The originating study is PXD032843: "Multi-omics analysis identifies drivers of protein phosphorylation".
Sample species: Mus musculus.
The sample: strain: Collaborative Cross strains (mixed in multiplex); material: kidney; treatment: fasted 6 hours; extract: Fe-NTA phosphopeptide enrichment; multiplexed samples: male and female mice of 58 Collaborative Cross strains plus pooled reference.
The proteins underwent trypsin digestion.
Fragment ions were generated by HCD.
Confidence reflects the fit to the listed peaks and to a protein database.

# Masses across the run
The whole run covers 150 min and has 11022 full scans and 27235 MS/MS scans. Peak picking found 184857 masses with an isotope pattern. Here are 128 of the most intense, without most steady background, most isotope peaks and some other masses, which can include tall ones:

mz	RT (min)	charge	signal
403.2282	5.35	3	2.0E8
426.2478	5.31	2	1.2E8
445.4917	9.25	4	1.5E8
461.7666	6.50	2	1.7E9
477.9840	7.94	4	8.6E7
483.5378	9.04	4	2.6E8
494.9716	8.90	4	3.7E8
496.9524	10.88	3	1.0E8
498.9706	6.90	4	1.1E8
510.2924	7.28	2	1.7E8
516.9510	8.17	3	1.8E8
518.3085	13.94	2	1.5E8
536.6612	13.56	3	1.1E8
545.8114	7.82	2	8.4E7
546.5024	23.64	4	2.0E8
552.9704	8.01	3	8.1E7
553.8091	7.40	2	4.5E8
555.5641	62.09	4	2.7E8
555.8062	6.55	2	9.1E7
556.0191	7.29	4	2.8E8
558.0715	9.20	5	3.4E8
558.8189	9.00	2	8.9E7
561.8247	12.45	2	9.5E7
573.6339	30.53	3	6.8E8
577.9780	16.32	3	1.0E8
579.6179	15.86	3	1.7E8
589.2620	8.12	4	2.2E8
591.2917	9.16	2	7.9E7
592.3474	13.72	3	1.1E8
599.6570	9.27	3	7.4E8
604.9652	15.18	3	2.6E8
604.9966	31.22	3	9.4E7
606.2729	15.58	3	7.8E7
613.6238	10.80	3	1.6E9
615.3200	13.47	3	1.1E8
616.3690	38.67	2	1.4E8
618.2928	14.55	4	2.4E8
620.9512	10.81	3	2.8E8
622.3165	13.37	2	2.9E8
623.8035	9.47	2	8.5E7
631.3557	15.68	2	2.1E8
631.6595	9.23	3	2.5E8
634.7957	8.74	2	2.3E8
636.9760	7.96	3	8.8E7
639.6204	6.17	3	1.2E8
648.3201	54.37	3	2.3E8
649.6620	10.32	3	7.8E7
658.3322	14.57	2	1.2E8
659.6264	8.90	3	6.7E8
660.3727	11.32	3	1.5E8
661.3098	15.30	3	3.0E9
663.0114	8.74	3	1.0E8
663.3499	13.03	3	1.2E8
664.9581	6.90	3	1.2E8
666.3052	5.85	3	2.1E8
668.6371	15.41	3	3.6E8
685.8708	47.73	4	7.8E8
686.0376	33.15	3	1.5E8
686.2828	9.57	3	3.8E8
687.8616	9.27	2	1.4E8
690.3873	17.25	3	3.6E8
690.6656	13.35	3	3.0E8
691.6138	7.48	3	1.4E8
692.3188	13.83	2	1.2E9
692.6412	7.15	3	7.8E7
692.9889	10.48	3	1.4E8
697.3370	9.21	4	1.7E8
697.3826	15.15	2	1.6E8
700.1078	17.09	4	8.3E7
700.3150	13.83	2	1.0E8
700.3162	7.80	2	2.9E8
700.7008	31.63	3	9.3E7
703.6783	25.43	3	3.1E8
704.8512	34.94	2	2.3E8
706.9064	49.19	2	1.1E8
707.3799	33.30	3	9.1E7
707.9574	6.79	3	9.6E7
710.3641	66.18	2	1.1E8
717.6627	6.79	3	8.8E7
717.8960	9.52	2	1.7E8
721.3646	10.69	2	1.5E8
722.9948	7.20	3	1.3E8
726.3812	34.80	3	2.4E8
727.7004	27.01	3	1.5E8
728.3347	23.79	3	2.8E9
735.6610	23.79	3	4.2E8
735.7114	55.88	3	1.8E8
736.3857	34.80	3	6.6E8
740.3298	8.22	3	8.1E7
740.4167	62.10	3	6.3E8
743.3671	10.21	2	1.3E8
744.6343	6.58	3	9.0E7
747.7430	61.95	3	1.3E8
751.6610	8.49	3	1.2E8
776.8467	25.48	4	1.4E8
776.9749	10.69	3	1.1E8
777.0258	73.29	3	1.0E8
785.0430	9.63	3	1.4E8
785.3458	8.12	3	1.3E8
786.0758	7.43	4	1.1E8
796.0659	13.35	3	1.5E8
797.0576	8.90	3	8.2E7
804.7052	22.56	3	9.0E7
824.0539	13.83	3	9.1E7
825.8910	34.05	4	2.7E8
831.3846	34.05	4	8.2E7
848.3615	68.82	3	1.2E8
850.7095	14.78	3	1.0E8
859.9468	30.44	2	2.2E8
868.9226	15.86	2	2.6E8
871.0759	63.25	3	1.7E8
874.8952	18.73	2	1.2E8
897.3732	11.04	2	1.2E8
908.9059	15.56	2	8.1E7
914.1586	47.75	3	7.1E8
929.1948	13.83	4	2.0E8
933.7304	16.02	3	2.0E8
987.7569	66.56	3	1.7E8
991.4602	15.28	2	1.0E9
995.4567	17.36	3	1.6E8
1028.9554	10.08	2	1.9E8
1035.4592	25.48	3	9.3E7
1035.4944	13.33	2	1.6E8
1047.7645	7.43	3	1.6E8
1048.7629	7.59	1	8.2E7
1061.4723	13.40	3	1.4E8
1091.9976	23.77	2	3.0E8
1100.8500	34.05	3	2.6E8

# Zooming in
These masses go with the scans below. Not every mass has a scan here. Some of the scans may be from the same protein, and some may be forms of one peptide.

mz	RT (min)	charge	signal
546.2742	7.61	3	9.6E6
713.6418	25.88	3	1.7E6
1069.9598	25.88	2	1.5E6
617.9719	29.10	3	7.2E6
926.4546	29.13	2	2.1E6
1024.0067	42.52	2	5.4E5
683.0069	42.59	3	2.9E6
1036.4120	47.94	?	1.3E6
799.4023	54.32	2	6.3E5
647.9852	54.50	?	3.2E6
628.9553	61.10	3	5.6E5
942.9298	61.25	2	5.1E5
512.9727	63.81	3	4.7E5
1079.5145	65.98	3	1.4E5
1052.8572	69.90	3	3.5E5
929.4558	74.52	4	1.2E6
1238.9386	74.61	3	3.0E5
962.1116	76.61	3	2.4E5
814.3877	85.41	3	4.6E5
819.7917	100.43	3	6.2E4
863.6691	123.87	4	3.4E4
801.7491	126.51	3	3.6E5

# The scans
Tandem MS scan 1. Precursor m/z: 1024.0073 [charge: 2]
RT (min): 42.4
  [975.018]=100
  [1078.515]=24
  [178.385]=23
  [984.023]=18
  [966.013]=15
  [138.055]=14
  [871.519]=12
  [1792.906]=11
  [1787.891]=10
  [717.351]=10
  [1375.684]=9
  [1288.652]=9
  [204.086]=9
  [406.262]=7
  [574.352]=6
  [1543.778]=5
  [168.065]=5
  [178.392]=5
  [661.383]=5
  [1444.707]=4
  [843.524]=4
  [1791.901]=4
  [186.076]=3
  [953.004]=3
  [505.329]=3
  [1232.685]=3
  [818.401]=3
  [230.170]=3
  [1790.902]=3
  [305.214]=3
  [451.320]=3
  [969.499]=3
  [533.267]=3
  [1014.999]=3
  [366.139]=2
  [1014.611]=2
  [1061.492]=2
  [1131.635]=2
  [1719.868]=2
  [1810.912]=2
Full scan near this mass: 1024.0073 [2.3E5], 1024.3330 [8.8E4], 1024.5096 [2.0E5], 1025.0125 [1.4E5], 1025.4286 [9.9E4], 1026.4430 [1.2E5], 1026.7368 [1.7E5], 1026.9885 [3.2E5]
Fragment matches:
533.267 y5
717.351 y7
818.401 y8
1078.515 y10
1288.652 y12
1375.684 y13
406.262 b1
505.329 b2
969.499 b6
1061.492 y10-NH3
1444.707 y14-H3PO4
1543.778 y15-H3PO4
574.352 b3-H3PO4
661.383 b4-H3PO4
871.519 b6-H3PO4
1131.635 b8-H3PO4
1232.685 b9-H3PO4
975.018 prec-H3PO4++
1014.999 prec-H2O++
305.214 cleaved tag
Best candidate: [+304.2071]-TVS[+79.9663]SPIPYTPSPSSSR
Estimated confidence: 90%
Other contenders: [+304.2071]-TVSS[+79.9663]PIPYTPSPSSSR (5%)

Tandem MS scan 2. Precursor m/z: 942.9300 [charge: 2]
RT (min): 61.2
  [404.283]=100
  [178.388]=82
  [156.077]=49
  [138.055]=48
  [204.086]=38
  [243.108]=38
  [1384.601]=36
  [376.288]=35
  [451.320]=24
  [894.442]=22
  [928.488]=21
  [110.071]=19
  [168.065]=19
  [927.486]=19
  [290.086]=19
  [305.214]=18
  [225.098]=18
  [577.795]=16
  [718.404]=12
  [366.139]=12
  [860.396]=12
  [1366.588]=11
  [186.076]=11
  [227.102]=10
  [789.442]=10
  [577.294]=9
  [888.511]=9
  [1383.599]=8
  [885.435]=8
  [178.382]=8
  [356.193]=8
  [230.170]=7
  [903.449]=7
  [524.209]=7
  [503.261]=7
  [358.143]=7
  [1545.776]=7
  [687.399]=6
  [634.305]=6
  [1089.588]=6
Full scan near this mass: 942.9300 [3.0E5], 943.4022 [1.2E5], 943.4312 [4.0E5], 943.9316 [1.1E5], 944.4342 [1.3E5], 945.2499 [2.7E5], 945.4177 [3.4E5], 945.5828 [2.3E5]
Fragment matches:
156.077 y1
243.108 y2
356.193 y3
503.261 y4
634.305 y5
860.396 y7
404.283 b1
687.399 b4
225.098 y2-H2O
1383.599 y13-H3PO4
927.486 b7-H3PO4
376.288 a1
227.102 int. PE
358.143 int. PEM
110.071 imm H
305.214 cleaved tag
928.488 b7-H3PO4 13C
Best candidate: [+304.2071]-VPGENGS[+79.9663]PEMFLSH
Estimated confidence: 99%

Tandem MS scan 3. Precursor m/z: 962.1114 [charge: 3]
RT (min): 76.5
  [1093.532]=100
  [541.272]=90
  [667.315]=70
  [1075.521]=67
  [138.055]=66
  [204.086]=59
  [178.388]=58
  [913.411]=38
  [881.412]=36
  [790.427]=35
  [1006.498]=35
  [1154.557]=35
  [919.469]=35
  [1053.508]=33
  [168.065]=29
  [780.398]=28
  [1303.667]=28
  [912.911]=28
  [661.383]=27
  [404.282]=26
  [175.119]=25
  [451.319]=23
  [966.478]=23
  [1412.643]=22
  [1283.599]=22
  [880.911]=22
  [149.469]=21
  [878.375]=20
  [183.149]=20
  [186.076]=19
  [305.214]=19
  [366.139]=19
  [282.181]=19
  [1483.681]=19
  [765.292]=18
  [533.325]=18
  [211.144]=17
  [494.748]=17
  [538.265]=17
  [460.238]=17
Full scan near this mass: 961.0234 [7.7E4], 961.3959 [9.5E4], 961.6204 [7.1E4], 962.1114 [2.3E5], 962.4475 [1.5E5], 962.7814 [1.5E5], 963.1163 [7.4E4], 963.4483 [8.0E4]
Fragment matches:
175.119 y1
541.272 y5
765.292 y7
878.375 y8
404.282 b1
533.325 b2
661.383 b3
790.427 b4
919.469 b5
1006.498 b6
1093.532 b7
1303.667 b9
667.315 y7-H3PO4
780.398 y8-H3PO4
966.478 y9-H3PO4
1053.508 y10-H3PO4
1154.557 y11-H3PO4
1283.599 y12-H3PO4
1412.643 y13-H3PO4
1483.681 y14-H3PO4
1075.521 b7-H2O
183.149 int. PL-CO
211.144 int. PL
282.181 int. PLA
305.214 cleaved tag
Best candidate: [+304.2071]-VEQEESSPLAEETSWLGS[+79.9663]PGPDR
Estimated confidence: 99%

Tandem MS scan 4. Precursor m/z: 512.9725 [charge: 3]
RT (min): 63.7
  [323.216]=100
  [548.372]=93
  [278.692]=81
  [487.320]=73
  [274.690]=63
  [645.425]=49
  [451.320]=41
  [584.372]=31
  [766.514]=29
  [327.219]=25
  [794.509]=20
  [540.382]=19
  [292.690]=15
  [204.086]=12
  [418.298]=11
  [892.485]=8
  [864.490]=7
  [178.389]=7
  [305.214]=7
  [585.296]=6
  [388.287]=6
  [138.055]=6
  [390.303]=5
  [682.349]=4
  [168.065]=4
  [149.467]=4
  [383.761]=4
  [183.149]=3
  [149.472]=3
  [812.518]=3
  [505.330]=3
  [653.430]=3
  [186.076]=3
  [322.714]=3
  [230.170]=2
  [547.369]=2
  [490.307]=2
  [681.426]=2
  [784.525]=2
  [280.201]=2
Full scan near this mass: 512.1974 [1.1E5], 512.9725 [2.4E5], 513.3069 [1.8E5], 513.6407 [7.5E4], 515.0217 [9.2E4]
Fragment matches:
451.320 y1
548.372 y2
274.690 y2++
645.425 y3
323.216 y3++
418.298 b1
585.296 b2
682.349 b3
892.485 b5
487.320 b2-H3PO4
584.372 b3-H3PO4
681.426 b4-H3PO4
794.509 b5-H3PO4
390.303 a1
864.490 a5
305.214 cleaved tag
Best candidate: [+304.2071]-LS[+79.9663]PPLPPK[+304.2071]
Estimated confidence: 99%

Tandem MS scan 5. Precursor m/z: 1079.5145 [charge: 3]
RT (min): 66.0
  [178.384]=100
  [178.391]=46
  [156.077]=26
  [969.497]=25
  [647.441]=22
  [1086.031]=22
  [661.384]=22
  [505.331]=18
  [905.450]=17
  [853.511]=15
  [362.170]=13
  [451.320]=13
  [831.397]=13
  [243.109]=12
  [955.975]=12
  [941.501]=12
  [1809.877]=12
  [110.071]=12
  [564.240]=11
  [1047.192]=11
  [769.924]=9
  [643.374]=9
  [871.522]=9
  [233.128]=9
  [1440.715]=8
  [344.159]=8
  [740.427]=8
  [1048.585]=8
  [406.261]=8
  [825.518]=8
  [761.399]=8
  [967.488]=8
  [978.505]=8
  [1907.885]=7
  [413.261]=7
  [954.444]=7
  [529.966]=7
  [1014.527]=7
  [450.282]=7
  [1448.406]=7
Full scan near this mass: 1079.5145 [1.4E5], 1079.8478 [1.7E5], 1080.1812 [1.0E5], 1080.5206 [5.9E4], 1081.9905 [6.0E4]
Fragment matches: no ion series assigned
Best candidate: not identified

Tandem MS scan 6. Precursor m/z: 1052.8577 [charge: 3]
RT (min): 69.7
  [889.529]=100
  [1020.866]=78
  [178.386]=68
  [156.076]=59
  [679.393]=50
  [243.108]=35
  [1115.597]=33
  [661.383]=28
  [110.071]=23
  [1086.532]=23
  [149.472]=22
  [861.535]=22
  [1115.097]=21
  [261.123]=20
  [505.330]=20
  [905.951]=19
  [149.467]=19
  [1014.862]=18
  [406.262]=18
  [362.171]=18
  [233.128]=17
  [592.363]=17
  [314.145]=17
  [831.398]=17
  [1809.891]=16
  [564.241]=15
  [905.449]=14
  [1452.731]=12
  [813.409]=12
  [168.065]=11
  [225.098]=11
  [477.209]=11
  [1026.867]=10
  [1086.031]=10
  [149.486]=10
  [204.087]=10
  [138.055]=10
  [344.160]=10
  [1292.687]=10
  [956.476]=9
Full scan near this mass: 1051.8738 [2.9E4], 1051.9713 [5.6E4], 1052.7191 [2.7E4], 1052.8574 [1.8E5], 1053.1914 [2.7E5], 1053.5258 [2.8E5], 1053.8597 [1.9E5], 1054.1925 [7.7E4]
Fragment matches:
156.076 y1
243.108 y2
314.145 y3
477.209 y4
564.241 y5
831.398 y8
406.262 b1
505.330 b2
592.363 b3
679.393 b4
889.529 b6
225.098 y2-H2O
661.383 b4-H2O
861.535 a6
233.128 int. PY-CO
261.123 int. PY
344.160 int. PYT-H2O
362.171 int. PYT
110.071 imm H
Best candidate: [+304.2071]-TVSSPIPYTPSPSSSRPIS[+79.9663]PGLSYASH
Estimated confidence: 45%
Other contenders: [+304.2071]-TVSSPIPYTPS[+79.9663]PSSSRPISPGLSYASH (10%); [+304.2071]-TVSSPIPYT[+79.9663]PSPSSSRPISPGLSYASH (10%); [+304.2071]-TVSSPIPYTPSPSSS[+79.9663]RPISPGLSYASH (5%)

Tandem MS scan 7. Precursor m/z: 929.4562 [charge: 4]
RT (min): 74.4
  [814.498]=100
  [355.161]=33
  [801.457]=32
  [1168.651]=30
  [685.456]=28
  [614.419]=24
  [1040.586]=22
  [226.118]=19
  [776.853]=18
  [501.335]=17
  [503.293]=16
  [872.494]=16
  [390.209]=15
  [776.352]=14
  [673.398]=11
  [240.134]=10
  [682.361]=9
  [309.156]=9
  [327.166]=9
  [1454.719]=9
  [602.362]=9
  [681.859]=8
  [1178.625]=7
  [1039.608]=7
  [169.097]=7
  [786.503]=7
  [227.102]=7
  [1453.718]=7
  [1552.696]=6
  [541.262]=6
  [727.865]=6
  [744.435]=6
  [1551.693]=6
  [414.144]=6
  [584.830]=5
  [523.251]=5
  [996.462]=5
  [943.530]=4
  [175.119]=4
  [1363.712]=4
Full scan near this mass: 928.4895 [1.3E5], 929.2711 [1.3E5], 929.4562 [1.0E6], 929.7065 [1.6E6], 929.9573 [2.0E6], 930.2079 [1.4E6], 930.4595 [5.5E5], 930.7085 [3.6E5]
Fragment matches:
175.119 y1
390.209 y3
503.293 y4
602.362 y5
673.398 y6
744.435 y7
801.457 y8
872.494 y9
943.530 y10
1040.586 y11
1551.693 y15
776.352 y15++
501.335 b2
614.419 b3
685.456 b4
814.498 b5
1039.608 b7
1168.651 b8
1453.718 y15-H3PO4
786.503 a5
169.097 int. PA
226.118 int. PQ
227.102 int. EP
240.134 int. PAA
327.166 int. PAAS
355.161 int. EPQ
523.251 int. PQEPA
541.262 int. PAASVD
776.853 y15++ 13C
1454.719 y15-H3PO4 13C
1552.696 y15 13C
Best candidate: [+304.2071]-PVLAEPQEPAASVDTAGPEPSC[+57.0215]S[+79.9663]PAAGAAVLSQR
Estimated confidence: 85%
Other contenders: [+304.2071]-PVLAEPQEPAASVDTAGPEPS[+79.9663]C[+57.0215]SPAAGAAVLSQR (15%)

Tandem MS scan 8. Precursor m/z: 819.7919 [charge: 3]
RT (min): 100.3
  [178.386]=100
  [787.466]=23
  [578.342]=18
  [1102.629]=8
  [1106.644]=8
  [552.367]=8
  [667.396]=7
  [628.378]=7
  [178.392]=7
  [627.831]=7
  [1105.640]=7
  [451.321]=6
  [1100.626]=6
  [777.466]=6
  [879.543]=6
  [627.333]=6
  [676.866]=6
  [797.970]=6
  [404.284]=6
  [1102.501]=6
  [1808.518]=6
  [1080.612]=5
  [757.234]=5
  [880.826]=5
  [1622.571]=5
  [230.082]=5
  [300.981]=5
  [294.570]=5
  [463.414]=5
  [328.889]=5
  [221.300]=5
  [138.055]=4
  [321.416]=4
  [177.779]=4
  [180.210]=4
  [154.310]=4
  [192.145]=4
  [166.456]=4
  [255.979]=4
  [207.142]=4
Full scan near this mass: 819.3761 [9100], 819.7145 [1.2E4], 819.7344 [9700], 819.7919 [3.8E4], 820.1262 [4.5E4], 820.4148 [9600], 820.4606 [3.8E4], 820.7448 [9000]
Fragment matches:
451.321 y1
552.367 y2
667.396 y3
879.543 y5
1105.640 y7
404.284 b1
627.333 b8++
676.866 b9++
578.342 b8-H3PO4++
627.831 b8++ 13C
1106.644 y7 13C
Best candidate: [+304.2071]-VGRLS[+79.9663]LQDVPELVDTK[+304.2071]
Estimated confidence: 90%

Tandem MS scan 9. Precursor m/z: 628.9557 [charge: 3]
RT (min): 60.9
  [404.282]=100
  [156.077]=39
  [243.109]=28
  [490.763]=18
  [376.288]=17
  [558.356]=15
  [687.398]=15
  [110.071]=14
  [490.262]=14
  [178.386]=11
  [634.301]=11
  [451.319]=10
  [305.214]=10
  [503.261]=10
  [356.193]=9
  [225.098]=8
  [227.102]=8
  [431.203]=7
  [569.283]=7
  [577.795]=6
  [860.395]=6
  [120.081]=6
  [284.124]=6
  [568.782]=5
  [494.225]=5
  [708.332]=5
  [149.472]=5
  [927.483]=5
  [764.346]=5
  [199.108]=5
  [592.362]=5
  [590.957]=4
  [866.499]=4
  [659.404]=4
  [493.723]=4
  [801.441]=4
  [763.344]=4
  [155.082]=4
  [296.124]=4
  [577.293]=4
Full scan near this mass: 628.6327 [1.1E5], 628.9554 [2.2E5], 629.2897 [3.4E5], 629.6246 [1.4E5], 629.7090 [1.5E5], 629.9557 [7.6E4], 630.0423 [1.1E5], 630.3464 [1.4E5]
Same neutral mass as scan 2, in a different charge state and at about the same time. The peaks in common include scan 2's b1, b4, y1, y2, y3, y4, y5 and y7.
Fragment matches:
156.077 y1
243.109 y2
356.193 y3
503.261 y4
634.301 y5
763.344 y6
860.395 y7
404.282 b1
558.356 b3
687.398 b4
801.441 b5
225.098 y2-H2O
493.723 y9-H3PO4++
927.483 b7-H3PO4
376.288 a1
659.404 a4
155.082 int. PG
199.108 int. PE-CO
227.102 int. PE
284.124 int. PGE
110.071 imm H
120.081 imm F
305.214 cleaved tag
Best candidate: [+304.2071]-VPGENGS[+79.9663]PEMFLSH
Estimated confidence: 99%

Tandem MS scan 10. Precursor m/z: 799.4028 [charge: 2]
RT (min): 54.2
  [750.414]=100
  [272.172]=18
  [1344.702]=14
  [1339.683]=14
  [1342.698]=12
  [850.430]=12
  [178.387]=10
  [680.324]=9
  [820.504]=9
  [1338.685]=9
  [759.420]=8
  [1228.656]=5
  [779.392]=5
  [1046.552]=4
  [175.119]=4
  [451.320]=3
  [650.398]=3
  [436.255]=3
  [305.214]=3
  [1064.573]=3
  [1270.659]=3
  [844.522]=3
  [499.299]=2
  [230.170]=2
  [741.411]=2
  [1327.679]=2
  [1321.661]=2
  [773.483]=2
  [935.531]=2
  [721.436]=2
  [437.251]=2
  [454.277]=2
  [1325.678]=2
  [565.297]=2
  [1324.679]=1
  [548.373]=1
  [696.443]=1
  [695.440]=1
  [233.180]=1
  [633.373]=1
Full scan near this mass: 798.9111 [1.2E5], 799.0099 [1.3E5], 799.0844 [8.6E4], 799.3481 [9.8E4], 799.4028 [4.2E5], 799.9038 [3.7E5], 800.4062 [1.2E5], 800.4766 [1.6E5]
Fragment matches:
175.119 y1
272.172 y2
436.255 b1
565.297 b2
680.324 b3
779.392 b4
850.430 b5
1046.552 b7
454.277 y4-H3PO4
650.398 y6-H3PO4
721.436 y7-H3PO4
820.504 y8-H3PO4
935.531 y9-H3PO4
1064.573 y10-H3PO4
1228.656 b9-H3PO4
750.414 prec-H3PO4++
305.214 cleaved tag
437.251 b1 13C
Best candidate: [+304.2071]-MEDVAPVLS[+79.9663]PR
Estimated confidence: 99%

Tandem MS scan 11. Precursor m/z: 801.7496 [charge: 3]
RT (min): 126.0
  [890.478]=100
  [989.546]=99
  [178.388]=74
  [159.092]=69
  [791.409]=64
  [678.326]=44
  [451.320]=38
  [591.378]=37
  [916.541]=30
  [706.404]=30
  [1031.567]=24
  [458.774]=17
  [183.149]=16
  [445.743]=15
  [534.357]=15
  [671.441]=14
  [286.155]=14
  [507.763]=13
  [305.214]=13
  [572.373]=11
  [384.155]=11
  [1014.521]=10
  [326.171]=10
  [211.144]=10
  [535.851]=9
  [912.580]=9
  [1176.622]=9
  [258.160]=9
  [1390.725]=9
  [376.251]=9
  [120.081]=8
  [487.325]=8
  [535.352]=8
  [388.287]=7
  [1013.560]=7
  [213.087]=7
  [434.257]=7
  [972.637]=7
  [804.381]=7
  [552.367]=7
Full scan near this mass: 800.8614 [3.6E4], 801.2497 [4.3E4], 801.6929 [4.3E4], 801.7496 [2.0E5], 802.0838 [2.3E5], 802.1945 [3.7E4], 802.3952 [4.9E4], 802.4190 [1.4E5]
Fragment matches:
451.320 y1
804.381 y4
1014.521 y6
507.763 y6++
434.257 b1
678.326 b3
791.409 b4
890.478 b5
989.546 b6
534.357 y2-H3PO4
591.378 y3-H3PO4
706.404 y4-H3PO4
916.541 y6-H3PO4
458.774 y6-H3PO4++
1031.567 y7-H3PO4
183.149 int. PL-CO
211.144 int. PL
213.087 int. DP
258.160 int. VW-CO
286.155 int. VW
326.171 int. DPL
159.092 imm W
305.214 cleaved tag
535.352 y2-H3PO4 13C
Best candidate: [+304.2071]-EEDLVVWVDPLDGT[+79.9663]K[+304.2071]
Estimated confidence: 99%

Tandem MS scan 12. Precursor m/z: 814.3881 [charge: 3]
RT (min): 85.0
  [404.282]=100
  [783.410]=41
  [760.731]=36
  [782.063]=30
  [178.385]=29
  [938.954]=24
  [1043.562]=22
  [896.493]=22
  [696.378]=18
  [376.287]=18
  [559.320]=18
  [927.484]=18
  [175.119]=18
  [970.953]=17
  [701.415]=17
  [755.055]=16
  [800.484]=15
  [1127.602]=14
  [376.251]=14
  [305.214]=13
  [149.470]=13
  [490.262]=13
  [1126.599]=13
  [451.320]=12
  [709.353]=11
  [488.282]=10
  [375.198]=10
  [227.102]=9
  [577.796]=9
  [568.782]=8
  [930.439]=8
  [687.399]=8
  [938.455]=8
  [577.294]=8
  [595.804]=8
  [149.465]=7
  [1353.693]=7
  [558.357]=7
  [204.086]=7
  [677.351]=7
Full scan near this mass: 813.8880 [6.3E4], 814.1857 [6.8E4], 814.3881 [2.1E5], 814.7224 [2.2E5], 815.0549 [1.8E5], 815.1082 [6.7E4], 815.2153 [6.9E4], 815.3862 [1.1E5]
Compared with scan 9, the neutral mass is about 556.30 Da heavier. Recurring here: scan 9's b1, b3 and b4.
Fragment matches:
175.119 y1
375.198 y3
488.282 y4
559.320 y5
696.378 y6
783.410 y7
896.493 y8
1043.562 y9
595.804 y10++
404.282 b1
558.357 b3
687.399 b4
1126.599 y10-CH4SO
927.484 b7-H3PO4
376.287 a1
227.102 int. PE
305.214 cleaved tag
1127.602 y10-CH4SO 13C
Best candidate: [+304.2071]-VPGENGS[+79.9663]PEM[+15.9949]FLSHALAER
Estimated confidence: 99%

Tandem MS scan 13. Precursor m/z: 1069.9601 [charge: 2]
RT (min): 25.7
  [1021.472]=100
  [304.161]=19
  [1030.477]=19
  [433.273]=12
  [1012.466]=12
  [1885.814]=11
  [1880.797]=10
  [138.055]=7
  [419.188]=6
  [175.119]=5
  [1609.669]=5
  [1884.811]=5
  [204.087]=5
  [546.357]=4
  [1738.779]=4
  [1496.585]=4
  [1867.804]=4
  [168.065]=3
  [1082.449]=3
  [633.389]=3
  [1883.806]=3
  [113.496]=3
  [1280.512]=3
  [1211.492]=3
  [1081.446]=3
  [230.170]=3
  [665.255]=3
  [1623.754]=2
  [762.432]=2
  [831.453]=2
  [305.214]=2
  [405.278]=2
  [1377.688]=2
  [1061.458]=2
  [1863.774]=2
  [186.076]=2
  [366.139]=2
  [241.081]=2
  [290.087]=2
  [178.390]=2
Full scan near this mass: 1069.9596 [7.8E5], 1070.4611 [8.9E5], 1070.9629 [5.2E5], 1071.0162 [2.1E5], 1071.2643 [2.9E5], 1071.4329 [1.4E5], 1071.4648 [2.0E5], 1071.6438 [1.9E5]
Fragment matches:
175.119 y1
304.161 y2
419.188 y3
665.255 y5
1081.446 y9
433.273 b1
546.357 b2
633.389 b3
762.432 b4
831.453 b5-H3PO4
405.278 a1
305.214 cleaved tag
1082.449 y9 13C
Best candidate: [+304.2071]-QLSES[+79.9663]ESSLEMDDER
Estimated confidence: 95%

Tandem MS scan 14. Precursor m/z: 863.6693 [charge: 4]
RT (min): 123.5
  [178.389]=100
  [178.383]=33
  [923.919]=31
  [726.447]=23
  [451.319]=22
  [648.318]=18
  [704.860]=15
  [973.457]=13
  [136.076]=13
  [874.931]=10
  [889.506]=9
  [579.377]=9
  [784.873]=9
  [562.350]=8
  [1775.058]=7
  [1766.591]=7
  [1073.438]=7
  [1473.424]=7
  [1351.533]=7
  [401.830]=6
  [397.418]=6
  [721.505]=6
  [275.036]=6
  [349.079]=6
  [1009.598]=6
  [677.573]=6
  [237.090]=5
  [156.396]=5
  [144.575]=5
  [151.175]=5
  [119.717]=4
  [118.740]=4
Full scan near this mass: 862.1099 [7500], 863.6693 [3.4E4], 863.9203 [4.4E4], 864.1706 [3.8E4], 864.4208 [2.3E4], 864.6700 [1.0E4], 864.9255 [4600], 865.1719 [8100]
Fragment matches:
451.319 y1
579.377 y2
726.447 y3
889.506 y4
648.318 b8++
704.860 b9++
784.873 b10++
923.919 b12++
973.457 b13++
562.350 y2-NH3
874.931 b12-H3PO4++
136.076 imm Y
Best candidate: [+304.2071]-DRLS[+79.9663]NPLDIC[+57.0215]YDVLC[+57.0215]ENTYFQK[+304.2071]
Estimated confidence: 90%

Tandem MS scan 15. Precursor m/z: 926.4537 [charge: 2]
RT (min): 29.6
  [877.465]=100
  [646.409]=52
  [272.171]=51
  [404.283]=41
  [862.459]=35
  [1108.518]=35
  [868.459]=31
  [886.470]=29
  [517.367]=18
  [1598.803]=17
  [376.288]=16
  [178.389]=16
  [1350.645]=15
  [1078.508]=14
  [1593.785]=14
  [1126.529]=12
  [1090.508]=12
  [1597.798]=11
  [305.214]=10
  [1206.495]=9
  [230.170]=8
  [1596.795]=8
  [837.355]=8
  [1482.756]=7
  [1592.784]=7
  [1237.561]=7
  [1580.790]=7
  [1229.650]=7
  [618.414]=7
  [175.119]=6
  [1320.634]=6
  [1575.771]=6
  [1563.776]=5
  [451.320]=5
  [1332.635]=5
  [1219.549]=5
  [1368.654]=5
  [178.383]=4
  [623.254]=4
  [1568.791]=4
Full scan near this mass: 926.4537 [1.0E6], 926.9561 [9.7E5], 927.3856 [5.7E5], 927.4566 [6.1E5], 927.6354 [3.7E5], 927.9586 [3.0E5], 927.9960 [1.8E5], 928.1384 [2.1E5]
Fragment matches:
175.119 y1
272.171 y2
623.254 y5
1206.495 y11
404.283 b1
517.367 b2
646.409 b3
1229.650 b9
1108.518 y11-H3PO4
1237.561 y12-H3PO4
1350.645 y13-H3PO4
1482.756 b12-H3PO4
376.288 a1
618.414 a3
877.465 prec-H3PO4++
305.214 cleaved tag
Best candidate: [+304.2071]-VIEPPAASC[+57.0215]PSS[+79.9663]PR
Estimated confidence: 85%
Other contenders: [+304.2071]-VIEPPAASC[+57.0215]PS[+79.9663]SPR (5%)

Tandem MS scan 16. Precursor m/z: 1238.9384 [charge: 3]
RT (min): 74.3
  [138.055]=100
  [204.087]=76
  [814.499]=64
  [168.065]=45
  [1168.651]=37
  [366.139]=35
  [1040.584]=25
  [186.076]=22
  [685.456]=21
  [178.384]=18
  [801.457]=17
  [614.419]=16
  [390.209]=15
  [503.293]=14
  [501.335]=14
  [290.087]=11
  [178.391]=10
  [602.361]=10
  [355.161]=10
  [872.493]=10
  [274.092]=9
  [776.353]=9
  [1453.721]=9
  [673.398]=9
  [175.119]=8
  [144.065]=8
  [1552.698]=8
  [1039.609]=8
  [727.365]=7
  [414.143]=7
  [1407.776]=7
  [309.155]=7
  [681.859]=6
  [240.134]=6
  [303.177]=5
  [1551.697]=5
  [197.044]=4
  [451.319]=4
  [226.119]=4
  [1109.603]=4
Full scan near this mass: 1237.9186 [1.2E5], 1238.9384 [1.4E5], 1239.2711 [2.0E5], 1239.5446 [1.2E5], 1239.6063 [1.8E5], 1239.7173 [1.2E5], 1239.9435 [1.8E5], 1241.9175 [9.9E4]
The same neutral mass as scan 7, in a different charge state and at about the same time. Recurring here: scan 7's y4, y5, y6, y8, y9, y11, y15 and y15++.
Fragment matches:
175.119 y1
303.177 y2
390.209 y3
503.293 y4
602.361 y5
673.398 y6
801.457 y8
872.493 y9
1040.584 y11
1551.697 y15
776.353 y15++
501.335 b2
614.419 b3
685.456 b4
814.499 b5
1039.609 b7
1168.651 b8
1407.776 b11
1109.603 y12-H3PO4
1453.721 y15-H3PO4
727.365 y15-H3PO4++
226.119 int. PQ
240.134 int. PAA
355.161 int. EPQ
1552.698 y15 13C
Best candidate: [+304.2071]-PVLAEPQEPAASVDTAGPEPSC[+57.0215]S[+79.9663]PAAGAAVLSQR
Estimated confidence: 90%
Other contenders: [+304.2071]-PVLAEPQEPAASVDTAGPEPS[+79.9663]C[+57.0215]SPAAGAAVLSQR (10%)

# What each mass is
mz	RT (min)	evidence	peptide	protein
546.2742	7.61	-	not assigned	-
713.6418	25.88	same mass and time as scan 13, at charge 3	[+304.2071]-QLSES[+79.9663]ESSLEMDDER	Ccdc6
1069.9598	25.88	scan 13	[+304.2071]-QLSES[+79.9663]ESSLEMDDER	Ccdc6
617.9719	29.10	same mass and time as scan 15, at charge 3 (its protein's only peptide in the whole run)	[+304.2071]-VIEPPAASC[+57.0215]PSS[+79.9663]PR (site uncertain)	Rgl3 (rests on one peptide)
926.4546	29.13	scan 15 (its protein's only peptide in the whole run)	[+304.2071]-VIEPPAASC[+57.0215]PSS[+79.9663]PR (site uncertain)	Rgl3 (rests on one peptide)
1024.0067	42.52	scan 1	[+304.2071]-TVS[+79.9663]SPIPYTPSPSSSR (site uncertain)	Ccdc6
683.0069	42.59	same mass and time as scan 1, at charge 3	[+304.2071]-TVS[+79.9663]SPIPYTPSPSSSR (site uncertain)	Ccdc6
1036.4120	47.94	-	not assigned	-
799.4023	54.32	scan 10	[+304.2071]-MEDVAPVLS[+79.9663]PR	Zkscan3
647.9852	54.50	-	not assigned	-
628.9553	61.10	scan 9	[+304.2071]-VPGENGS[+79.9663]PEMFLSH	Zhx3
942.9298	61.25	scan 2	[+304.2071]-VPGENGS[+79.9663]PEMFLSH	Zhx3
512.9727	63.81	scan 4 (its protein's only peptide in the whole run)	[+304.2071]-LS[+79.9663]PPLPPK[+304.2071]	Phactr1 (rests on one peptide)
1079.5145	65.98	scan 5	not assigned	-
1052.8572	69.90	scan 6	[+304.2071]-TVSSPIPYTPSPSSSRPIS[+79.9663]PGLSYASH (only a guess)	Ccdc6, if the peptide is right
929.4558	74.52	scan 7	[+304.2071]-PVLAEPQEPAASVDTAGPEPSC[+57.0215]S[+79.9663]PAAGAAVLSQR (site uncertain)	Zcchc8
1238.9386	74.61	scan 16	[+304.2071]-PVLAEPQEPAASVDTAGPEPSC[+57.0215]S[+79.9663]PAAGAAVLSQR (site uncertain)	Zcchc8
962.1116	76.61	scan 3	[+304.2071]-VEQEESSPLAEETSWLGS[+79.9663]PGPDR	Zkscan3
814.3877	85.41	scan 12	[+304.2071]-VPGENGS[+79.9663]PEM[+15.9949]FLSHALAER	Zhx3
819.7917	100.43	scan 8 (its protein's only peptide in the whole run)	[+304.2071]-VGRLS[+79.9663]LQDVPELVDTK[+304.2071]	Rflnb (rests on one peptide)
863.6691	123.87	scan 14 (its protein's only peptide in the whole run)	[+304.2071]-DRLS[+79.9663]NPLDIC[+57.0215]YDVLC[+57.0215]ENTYFQK[+304.2071]	Wdr11 (rests on one peptide)
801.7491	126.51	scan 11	[+304.2071]-EEDLVVWVDPLDGT[+79.9663]K[+304.2071]	Bpnt1

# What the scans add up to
- Scans 1 and 13: 2 peptides of Coiled-coil domain-containing protein 6 (Ccdc6, D3YZP9). These scans cover residues 314-328 and 342-357 of its 469 residues. Scan 6 may belong here too.
- Scans 2, 9 and 12: 2 peptides of Zinc fingers and homeoboxes protein 3 (Zhx3, Q8C0Q2). These scans cover residues 697-715 of its 951 residues.
- Scans 3 and 10: 2 peptides of Zinc finger protein with KRAB and SCAN domains 3 (Zkscan3, Q91VW9). These scans cover residues 27-49 and 215-225 of its 553 residues.